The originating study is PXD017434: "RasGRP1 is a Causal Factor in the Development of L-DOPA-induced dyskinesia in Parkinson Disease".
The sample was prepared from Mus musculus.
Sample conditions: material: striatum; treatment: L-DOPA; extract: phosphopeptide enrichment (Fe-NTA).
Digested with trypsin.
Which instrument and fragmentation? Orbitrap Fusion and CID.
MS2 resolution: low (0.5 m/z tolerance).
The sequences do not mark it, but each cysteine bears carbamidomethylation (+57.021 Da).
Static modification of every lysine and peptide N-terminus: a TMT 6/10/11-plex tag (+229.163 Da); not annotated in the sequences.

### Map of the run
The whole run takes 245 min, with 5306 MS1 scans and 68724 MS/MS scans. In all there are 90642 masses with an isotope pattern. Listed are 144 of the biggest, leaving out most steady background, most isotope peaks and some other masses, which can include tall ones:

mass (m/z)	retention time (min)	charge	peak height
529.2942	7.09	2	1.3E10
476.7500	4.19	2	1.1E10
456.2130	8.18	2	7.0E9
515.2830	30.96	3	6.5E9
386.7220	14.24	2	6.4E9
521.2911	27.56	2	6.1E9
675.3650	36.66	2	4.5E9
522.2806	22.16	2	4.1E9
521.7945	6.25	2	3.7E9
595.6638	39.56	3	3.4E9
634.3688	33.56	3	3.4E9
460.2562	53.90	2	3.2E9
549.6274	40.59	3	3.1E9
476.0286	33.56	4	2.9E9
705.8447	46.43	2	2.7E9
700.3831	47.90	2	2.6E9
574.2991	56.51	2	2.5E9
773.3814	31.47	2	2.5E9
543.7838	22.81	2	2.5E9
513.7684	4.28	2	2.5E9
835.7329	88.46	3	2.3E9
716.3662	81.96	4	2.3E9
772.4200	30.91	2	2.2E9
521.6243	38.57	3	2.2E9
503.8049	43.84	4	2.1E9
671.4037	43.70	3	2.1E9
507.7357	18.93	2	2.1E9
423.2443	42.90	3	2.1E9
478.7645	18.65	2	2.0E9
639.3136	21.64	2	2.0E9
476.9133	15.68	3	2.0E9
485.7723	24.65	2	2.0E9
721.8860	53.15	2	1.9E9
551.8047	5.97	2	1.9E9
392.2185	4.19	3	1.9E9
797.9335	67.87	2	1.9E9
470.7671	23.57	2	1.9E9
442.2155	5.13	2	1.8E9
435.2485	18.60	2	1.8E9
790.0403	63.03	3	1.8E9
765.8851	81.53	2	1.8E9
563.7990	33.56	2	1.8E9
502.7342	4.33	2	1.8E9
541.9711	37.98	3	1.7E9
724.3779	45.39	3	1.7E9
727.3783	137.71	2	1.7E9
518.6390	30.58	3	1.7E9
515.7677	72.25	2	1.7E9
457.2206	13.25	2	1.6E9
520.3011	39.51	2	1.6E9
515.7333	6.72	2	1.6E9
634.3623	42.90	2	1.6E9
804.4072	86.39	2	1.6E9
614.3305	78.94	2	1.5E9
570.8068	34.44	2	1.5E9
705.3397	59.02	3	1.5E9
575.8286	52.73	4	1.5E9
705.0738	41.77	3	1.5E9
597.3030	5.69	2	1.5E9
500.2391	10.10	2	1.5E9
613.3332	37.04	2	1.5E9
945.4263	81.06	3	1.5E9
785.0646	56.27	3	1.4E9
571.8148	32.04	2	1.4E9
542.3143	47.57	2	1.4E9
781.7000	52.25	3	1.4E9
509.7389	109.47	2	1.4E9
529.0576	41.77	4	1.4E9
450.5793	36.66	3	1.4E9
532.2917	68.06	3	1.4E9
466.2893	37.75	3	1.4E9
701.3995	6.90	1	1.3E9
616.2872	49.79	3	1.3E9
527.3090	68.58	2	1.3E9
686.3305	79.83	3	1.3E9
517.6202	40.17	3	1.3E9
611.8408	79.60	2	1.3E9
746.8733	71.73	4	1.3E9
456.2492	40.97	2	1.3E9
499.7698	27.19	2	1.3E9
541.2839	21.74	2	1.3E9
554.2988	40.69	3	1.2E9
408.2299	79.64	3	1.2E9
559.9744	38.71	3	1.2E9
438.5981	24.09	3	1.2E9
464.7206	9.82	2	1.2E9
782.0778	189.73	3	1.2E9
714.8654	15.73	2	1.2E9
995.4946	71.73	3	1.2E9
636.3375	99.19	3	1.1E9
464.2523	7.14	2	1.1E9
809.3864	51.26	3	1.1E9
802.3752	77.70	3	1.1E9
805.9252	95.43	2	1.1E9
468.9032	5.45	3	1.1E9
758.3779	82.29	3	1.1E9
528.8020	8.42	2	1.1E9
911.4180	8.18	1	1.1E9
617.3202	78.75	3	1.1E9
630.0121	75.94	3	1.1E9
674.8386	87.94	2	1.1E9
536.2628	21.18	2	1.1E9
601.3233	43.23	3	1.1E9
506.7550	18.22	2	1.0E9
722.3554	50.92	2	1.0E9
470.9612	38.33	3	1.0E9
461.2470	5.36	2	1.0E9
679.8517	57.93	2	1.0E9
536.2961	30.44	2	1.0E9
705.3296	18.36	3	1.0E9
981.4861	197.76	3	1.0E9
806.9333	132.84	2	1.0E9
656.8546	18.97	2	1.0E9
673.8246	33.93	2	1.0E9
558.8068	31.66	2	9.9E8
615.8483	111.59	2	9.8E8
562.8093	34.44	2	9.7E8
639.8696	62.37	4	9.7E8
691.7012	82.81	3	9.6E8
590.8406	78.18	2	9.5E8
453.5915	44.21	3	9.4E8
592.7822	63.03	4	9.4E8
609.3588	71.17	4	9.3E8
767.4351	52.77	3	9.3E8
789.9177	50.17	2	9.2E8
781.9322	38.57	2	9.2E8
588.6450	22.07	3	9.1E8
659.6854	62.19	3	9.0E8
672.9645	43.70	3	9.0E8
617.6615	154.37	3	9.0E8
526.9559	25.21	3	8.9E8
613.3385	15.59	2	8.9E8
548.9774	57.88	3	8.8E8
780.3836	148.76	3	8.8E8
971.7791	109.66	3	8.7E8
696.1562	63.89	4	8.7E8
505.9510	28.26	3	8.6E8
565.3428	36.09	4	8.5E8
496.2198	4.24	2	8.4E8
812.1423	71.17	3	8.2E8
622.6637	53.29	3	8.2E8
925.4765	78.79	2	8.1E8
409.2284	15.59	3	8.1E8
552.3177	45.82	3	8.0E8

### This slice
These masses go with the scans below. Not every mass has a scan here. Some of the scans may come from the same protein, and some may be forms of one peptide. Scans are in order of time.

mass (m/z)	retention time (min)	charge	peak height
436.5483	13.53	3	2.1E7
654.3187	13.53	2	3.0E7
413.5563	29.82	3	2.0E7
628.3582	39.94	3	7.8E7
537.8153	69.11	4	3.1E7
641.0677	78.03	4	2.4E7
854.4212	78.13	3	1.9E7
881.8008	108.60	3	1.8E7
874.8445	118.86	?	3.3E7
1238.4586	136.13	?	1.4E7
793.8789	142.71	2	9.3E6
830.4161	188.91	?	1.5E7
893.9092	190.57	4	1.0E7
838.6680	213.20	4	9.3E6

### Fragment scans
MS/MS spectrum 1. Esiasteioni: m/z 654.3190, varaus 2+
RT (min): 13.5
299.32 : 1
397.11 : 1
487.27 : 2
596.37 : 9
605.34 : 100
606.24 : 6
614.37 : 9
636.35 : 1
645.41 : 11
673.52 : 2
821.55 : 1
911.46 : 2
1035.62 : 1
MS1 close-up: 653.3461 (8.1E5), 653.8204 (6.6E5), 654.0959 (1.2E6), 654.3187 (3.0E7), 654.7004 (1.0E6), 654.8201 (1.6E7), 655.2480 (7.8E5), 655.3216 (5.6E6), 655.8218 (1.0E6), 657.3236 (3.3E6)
Likeliest peptide: S[Phospho]HTGEAAAVR (highly likely, 90%)
Fragment assignments: {"precursor-H3PO4^2": 605.34, "precursor-H2O^2": 645.41, "y9": 911.46, "y5": 487.27, "b9-H3PO4": 1035.62, "b1": 397.11}

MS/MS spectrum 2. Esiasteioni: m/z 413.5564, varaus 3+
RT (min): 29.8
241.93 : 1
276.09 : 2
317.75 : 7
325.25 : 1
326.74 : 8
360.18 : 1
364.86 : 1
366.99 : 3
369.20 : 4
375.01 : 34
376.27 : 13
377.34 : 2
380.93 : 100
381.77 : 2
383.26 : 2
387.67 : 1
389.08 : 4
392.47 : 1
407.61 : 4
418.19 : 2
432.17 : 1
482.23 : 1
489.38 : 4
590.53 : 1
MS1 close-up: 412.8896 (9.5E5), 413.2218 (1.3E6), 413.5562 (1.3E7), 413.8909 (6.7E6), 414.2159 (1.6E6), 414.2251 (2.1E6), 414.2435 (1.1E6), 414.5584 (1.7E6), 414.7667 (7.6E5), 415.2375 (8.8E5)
Likeliest peptide: GPST[Phospho]PGGK (less likely, 30%); or GPS[Phospho]TPGGK (less likely, 25%)
Fragment assignments (first sequence): {"precursor-H3PO4^3": 380.93, "b5^2": 375.01, "y1": 376.27, "b4^2": 326.74, "b4-H2O^2": 317.75, "precursor-H2O^3": 407.61, "b7-H3PO4^2": 383.26, "y1+i": 377.34}

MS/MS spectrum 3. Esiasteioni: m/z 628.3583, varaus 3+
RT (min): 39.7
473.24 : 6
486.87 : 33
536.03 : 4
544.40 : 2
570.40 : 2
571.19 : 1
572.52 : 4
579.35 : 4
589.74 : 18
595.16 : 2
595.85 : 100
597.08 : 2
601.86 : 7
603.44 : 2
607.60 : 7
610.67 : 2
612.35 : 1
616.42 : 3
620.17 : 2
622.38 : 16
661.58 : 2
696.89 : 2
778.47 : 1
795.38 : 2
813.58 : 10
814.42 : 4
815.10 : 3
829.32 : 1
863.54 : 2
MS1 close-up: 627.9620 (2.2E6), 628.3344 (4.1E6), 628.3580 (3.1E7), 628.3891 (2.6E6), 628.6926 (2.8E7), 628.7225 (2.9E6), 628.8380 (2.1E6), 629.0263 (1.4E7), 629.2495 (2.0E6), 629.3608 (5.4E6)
Likeliest peptide: STQKS[Phospho]PATAPK (more likely than not, 80%); or S[Phospho]TQKSPATAPK (less likely, 5%)
Fragment assignments (first sequence): {"precursor-H3PO4^3": 595.85, "b5-H3PO4^2": 486.87, "precursor-H2O^3": 622.38, "y6": 813.58, "y2": 473.24, "y6+i": 814.42}

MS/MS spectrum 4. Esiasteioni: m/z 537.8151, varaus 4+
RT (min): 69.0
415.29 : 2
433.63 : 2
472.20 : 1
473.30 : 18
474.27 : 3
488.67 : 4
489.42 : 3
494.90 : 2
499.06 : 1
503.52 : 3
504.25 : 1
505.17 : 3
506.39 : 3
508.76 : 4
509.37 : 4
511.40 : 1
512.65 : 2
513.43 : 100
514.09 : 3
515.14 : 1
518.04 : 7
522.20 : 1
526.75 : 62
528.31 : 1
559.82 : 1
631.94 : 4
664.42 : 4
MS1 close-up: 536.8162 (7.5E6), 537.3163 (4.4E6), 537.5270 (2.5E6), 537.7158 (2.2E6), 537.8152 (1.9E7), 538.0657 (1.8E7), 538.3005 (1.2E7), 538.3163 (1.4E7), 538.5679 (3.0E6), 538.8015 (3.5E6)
Likeliest peptide: EIKPSERPLS[Phospho]PK (more likely than not, 75%); or EIKPS[Phospho]ERPLSPK (less likely, 15%)
Fragment assignments (first sequence): {"precursor-H3PO4^4": 513.43, "b10-H3PO4^3": 526.75, "y2": 473.30, "y2+i": 474.27}

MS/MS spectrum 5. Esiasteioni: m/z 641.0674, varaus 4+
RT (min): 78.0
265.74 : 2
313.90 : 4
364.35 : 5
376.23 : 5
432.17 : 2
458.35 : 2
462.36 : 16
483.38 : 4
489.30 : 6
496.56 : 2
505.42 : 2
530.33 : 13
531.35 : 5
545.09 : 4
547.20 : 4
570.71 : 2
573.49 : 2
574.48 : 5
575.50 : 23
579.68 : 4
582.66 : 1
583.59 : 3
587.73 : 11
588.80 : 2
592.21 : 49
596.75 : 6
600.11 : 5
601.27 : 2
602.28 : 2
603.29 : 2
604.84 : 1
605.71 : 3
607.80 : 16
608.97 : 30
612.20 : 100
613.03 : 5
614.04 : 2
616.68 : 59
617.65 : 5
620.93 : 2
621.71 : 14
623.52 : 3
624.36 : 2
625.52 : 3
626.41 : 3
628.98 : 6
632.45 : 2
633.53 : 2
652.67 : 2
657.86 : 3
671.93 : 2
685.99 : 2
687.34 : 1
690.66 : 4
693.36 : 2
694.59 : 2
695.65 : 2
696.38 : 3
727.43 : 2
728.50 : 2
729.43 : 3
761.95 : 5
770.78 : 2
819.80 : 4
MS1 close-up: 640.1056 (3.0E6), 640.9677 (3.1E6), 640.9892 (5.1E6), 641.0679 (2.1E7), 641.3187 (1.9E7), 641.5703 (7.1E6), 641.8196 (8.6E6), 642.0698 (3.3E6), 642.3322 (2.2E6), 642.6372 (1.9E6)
Likeliest peptide: SDDSKS[Phospho]SS[Phospho]PEPVTHLK (less likely, 35%); or SDDSKSS[Phospho]S[Phospho]PEPVTHLK (less likely, 30%); or SDDS[Phospho]KSSS[Phospho]PEPVTHLK (less likely, 20%)
Fragment assignments (first sequence): {"precursor-H3PO4^4": 616.68, "y8^2": 575.50, "y6^2": 462.36, "y2": 489.30, "y1": 376.23, "b7-H3PO4^2": 574.48, "b3": 547.20, "b8-H3PO4^2": 657.86}

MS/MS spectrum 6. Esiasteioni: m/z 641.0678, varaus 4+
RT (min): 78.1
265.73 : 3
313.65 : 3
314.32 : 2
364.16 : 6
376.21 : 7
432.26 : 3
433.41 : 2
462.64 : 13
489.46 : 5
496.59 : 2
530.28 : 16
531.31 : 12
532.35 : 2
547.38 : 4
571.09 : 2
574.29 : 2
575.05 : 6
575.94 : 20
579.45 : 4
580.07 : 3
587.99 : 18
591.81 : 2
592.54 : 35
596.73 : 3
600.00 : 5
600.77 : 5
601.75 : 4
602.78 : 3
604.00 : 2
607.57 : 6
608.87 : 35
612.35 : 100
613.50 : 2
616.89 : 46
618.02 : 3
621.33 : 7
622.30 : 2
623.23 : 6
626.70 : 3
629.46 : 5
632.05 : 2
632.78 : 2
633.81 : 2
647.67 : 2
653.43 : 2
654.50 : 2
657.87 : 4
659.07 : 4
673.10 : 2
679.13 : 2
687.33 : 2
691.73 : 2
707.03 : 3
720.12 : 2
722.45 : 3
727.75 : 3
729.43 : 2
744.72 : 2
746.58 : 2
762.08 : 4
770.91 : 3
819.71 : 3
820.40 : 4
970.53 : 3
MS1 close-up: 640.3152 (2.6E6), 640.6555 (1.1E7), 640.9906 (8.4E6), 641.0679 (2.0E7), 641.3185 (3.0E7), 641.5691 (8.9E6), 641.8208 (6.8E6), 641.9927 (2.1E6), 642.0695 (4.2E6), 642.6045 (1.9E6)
Likeliest peptide: SDDSKS[Phospho]SS[Phospho]PEPVTHLK (about even, 50%); or SDDS[Phospho]KSSS[Phospho]PEPVTHLK (less likely, 30%); or SDDSKSS[Phospho]S[Phospho]PEPVTHLK (less likely, 15%)
Fragment assignments (first sequence): {"precursor-H3PO4^4": 616.89, "y6^2": 462.64, "y1": 376.21, "y2": 489.46, "b8-H3PO4^2": 657.87, "b3": 547.38, "b10-H3PO4^2": 770.91, "b2": 432.26, "y10-H3PO4^2": 653.43}

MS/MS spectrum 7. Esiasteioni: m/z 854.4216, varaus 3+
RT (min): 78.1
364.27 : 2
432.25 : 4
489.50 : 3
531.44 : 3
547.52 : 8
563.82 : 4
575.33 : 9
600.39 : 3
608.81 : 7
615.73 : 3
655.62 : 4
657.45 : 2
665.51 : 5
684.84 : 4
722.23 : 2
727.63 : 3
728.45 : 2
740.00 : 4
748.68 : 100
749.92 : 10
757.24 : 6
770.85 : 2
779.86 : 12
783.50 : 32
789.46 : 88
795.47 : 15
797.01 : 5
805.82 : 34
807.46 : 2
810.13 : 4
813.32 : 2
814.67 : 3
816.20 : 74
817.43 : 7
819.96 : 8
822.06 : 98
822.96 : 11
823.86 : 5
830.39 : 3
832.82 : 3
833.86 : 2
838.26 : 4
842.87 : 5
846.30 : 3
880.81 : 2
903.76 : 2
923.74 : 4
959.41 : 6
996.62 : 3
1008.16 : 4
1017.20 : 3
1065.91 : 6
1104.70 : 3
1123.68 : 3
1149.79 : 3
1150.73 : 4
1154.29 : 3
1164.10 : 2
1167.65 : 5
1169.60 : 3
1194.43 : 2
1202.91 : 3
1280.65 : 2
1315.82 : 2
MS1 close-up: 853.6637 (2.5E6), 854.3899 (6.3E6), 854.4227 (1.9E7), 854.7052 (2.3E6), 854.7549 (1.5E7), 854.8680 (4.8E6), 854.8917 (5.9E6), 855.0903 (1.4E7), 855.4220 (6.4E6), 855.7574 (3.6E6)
Likeliest peptide: SDDSKS[Phospho]SS[Phospho]PEPVTHLK (less likely, 30%); or SDDSKSS[Phospho]S[Phospho]PEPVTHLK (less likely, 25%); or SDDS[Phospho]KSSS[Phospho]PEPVTHLK (less likely, 20%); or SDDSKS[Phospho]S[Phospho]SPEPVTHLK (less likely, 5%)
Fragment assignments (first sequence): {"precursor-H3PO4^3": 822.06, "y8^2": 575.33, "b3": 547.52, "b2": 432.25, "y13^2": 1008.16, "y6": 923.74, "y4": 727.63, "y8": 1149.79, "y2": 489.50, "b10-H3PO4^2": 770.85}

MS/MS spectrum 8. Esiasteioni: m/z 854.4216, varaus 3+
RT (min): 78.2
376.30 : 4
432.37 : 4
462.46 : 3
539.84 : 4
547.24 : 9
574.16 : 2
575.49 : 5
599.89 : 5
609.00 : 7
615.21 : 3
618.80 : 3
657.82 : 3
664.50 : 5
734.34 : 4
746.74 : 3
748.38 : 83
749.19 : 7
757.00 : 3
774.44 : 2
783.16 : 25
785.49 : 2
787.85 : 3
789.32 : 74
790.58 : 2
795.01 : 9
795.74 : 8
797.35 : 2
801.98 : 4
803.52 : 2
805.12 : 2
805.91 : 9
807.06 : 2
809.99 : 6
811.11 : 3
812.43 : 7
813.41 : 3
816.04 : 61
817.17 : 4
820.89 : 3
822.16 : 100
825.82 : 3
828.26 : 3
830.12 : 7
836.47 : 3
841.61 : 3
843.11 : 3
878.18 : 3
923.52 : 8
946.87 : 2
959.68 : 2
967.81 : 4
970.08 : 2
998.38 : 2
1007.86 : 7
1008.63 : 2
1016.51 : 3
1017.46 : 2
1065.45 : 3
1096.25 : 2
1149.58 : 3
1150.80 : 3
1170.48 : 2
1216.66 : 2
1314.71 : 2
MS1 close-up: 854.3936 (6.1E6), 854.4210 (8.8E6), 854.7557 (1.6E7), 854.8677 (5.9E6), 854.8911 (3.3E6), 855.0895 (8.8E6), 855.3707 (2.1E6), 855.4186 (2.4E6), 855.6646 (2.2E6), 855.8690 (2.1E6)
Likeliest peptide: SDDSKSS[Phospho]S[Phospho]PEPVTHLK (about even, 40%); or SDDSKS[Phospho]SS[Phospho]PEPVTHLK (less likely, 20%); or SDDSKS[Phospho]S[Phospho]SPEPVTHLK (less likely, 10%); or SDDS[Phospho]KSSS[Phospho]PEPVTHLK (less likely, 10%)
Fragment assignments (first sequence): {"precursor-H3PO4^3": 822.16, "b3": 547.24, "y6": 923.52, "y8^2": 575.49, "y1": 376.30, "b2": 432.37, "y8": 1149.58, "b8-H3PO4^2": 657.82, "y14-H3PO4^2": 1016.51, "b8-H3PO4": 1314.71}

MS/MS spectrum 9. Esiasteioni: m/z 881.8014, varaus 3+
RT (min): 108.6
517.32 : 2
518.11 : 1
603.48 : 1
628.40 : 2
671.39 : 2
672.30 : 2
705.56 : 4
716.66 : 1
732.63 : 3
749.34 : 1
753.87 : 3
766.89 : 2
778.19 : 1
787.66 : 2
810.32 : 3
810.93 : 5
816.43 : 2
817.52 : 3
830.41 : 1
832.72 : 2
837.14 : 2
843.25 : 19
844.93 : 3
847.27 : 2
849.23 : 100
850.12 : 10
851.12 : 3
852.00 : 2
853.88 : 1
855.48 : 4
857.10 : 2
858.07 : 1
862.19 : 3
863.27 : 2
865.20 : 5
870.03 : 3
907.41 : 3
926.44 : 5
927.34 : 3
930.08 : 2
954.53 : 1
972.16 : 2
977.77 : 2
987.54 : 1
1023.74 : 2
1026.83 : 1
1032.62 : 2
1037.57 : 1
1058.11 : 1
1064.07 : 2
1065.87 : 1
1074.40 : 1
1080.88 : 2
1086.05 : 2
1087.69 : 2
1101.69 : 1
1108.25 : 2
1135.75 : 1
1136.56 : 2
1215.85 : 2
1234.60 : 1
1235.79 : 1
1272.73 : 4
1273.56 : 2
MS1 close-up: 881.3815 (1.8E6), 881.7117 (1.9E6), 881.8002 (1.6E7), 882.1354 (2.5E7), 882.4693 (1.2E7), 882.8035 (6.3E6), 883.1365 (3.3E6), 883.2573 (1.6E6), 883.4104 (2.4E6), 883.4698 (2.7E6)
Likeliest peptide: TVSPGSVS[Phospho]PIHGQGQAVENLK (highly likely, 85%); or TVSPGS[Phospho]VSPIHGQGQAVENLK (less likely, 10%)
Fragment assignments (first sequence): {"precursor-H3PO4^3": 849.23, "b8-H3PO4": 926.44, "y10": 1272.73, "y11^2": 705.56, "y14-H3PO4^2": 844.93, "b8-H3PO4+i": 927.34, "y4": 732.63, "y10+i": 1273.56, "b18-H3PO4^2": 972.16, "b10-H3PO4": 1136.56}

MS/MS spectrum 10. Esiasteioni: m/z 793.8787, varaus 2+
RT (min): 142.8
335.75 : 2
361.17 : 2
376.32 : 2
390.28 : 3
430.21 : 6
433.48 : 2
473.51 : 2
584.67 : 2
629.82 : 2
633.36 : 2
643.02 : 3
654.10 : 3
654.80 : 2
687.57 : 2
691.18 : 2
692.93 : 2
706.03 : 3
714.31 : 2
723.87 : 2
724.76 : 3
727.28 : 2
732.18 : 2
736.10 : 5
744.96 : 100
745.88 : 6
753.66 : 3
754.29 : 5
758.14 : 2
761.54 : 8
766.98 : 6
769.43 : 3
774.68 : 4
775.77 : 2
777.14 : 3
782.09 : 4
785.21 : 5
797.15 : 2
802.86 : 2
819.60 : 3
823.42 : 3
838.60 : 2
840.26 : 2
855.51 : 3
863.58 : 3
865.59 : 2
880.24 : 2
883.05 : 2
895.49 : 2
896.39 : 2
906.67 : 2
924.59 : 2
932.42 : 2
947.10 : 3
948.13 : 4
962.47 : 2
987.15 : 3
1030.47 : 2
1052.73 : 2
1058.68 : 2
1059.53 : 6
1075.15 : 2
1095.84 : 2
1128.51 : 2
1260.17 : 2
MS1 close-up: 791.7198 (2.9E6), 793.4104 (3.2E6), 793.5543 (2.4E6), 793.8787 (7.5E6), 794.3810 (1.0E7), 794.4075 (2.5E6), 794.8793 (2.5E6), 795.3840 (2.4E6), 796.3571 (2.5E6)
Likeliest peptide: MS[Phospho]GFMYQGK (almost certain, 98%)
Fragment assignments: {"precursor-H3PO4^2": 744.96, "b2-H3PO4": 430.21, "y7": 1059.53, "y5": 855.51, "y2": 433.48, "y8-H3PO4": 1128.51, "b1": 361.17, "b4": 732.18}

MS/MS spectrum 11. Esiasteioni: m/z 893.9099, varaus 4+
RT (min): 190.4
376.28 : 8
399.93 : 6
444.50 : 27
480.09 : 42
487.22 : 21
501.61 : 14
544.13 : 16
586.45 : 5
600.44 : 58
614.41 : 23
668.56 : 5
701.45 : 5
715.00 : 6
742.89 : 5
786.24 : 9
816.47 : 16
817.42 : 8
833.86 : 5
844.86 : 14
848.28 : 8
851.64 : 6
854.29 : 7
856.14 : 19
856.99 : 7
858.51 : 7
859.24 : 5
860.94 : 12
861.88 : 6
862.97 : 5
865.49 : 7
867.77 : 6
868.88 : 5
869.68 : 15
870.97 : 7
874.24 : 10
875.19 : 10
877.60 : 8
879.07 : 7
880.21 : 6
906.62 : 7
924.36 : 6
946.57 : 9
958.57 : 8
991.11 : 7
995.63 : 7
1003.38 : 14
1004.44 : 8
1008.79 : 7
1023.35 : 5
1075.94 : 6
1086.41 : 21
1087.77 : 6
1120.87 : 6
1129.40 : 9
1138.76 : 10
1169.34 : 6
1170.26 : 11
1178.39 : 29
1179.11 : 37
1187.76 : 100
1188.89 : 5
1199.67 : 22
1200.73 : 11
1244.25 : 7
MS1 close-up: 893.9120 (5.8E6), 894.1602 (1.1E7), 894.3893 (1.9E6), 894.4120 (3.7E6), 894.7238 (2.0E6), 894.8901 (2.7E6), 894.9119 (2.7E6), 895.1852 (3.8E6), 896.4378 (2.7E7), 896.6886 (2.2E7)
Likeliest peptide: TVAISDAAQLPQDYCTT[Phospho]PGGTLFSTT[Phospho]PGGTR (about even, 55%); or TVAISDAAQLPQDYCT[Phospho]TPGGTLFSTT[Phospho]PGGTR (less likely, 10%); or TVAISDAAQLPQDY[Phospho]CTTPGGTLFSTT[Phospho]PGGTR (less likely, 5%)
Fragment assignments (first sequence): {"y21^2": 1187.76, "b10^2": 600.44, "b8^2": 480.09, "b20^2 or y21-H2O^2": 1178.39, "b4": 614.41, "b10": 1199.67, "y5": 487.22, "y16^2": 856.14, "b6": 816.47, "precursor-H3PO4^4": 869.68, "y9": 1003.38, "b10+i": 1200.73, "y21-H3PO4^2 or y20^2": 1138.76, "b8": 958.57, "b6+i": 817.42, "y9+i": 1004.44, "y14^2": 715.00, "b5": 701.45}

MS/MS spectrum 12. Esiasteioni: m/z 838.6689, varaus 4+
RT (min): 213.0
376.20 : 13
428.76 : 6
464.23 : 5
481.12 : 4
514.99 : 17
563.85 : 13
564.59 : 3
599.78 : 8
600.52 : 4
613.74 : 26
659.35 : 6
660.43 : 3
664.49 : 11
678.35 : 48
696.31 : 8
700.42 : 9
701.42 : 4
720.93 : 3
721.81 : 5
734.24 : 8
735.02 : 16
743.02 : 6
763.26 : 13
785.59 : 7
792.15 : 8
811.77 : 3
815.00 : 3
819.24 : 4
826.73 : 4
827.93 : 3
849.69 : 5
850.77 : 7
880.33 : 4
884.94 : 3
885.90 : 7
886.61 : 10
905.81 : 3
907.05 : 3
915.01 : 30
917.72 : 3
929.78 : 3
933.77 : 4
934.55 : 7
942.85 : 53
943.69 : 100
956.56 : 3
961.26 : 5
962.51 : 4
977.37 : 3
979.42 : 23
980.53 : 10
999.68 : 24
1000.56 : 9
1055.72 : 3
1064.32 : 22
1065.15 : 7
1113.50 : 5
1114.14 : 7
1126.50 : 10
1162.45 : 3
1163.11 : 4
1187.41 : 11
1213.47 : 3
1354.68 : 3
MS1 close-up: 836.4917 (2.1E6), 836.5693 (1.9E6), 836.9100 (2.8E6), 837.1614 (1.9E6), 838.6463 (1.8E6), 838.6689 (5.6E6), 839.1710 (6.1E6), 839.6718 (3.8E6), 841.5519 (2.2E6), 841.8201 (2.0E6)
Likeliest peptide: TS[Phospho]PTPSVFVELGEEELEAVTARPEAVER (more likely than not, 80%); or T[Phospho]SPTPSVFVELGEEELEAVTARPEAVER (less likely, 15%)
Fragment assignments (first sequence): {"y17^2": 942.85, "b4-H2O": 678.35, "y18^2": 999.68, "b7": 979.42, "y19^2 or b18-H3PO4^2": 1064.32, "y9^2 or b8-H3PO4^2": 514.99, "b8^2": 563.85, "y12^2": 664.49, "y21^2": 1187.41, "b7+i": 980.53, "b8": 1126.50, "y6": 700.42, "y21^3": 792.15, "b4": 696.31, "y14^2": 785.59, "y7^2": 428.76, "y8^2": 464.23, "y6+i": 701.42, "b6": 880.33, "b15^2": 956.56, "b10": 1354.68}

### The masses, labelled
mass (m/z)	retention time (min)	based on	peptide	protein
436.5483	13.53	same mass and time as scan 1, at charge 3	S[Phospho]HTGEAAAVR	Bcl2l13
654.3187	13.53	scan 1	S[Phospho]HTGEAAAVR	Bcl2l13
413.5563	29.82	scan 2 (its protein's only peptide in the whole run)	GPST[Phospho]PGGK (only a guess)	Arid2, if the peptide is right (rests on one peptide)
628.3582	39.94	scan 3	STQKS[Phospho]PATAPK (site uncertain)	Arhgap1
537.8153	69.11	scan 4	EIKPSERPLS[Phospho]PK (site uncertain)	Arhgef6
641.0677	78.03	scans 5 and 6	SDDSKS[Phospho]SS[Phospho]PEPVTHLK (site uncertain)	Arhgap1
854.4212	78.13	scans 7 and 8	SDDSKSS[Phospho]S[Phospho]PEPVTHLK (site uncertain)	Arhgap1
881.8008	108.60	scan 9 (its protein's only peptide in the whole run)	TVSPGSVS[Phospho]PIHGQGQAVENLK (site uncertain)	Itsn2 (rests on one peptide)
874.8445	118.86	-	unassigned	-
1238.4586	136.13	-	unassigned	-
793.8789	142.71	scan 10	MS[Phospho]GFMYQGK	Arhgef6
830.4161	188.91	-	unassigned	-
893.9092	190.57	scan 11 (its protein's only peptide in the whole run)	TVAISDAAQLPQDYCTT[Phospho]PGGTLFSTT[Phospho]PGGTR (uncertain)	Eif4ebp2, if the peptide is right (rests on one peptide)
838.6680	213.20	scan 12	TS[Phospho]PTPSVFVELGEEELEAVTARPEAVER (site uncertain)	Bcl2l13

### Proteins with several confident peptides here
- Scans 1 and 12: 2 peptides of Bcl-2-like protein 13 (Bcl2l13, P59017). These scans cover residues 342-369 and 387-396 of its 434 residues.
- Scans 3, 5, 6 and 8: 2 peptides of Rho GTPase-activating protein 1 (Arhgap1, Q5FWK3). These scans cover residues 44-59 and 219-229 of its 439 residues. Scan 7 may belong here too.
- Scans 4 and 10: 2 peptides of Rho guanine nucleotide exchange factor 6 (Arhgef6, Q8K4I3). These scans cover residues 215-226 and 486-494 of its 771 residues.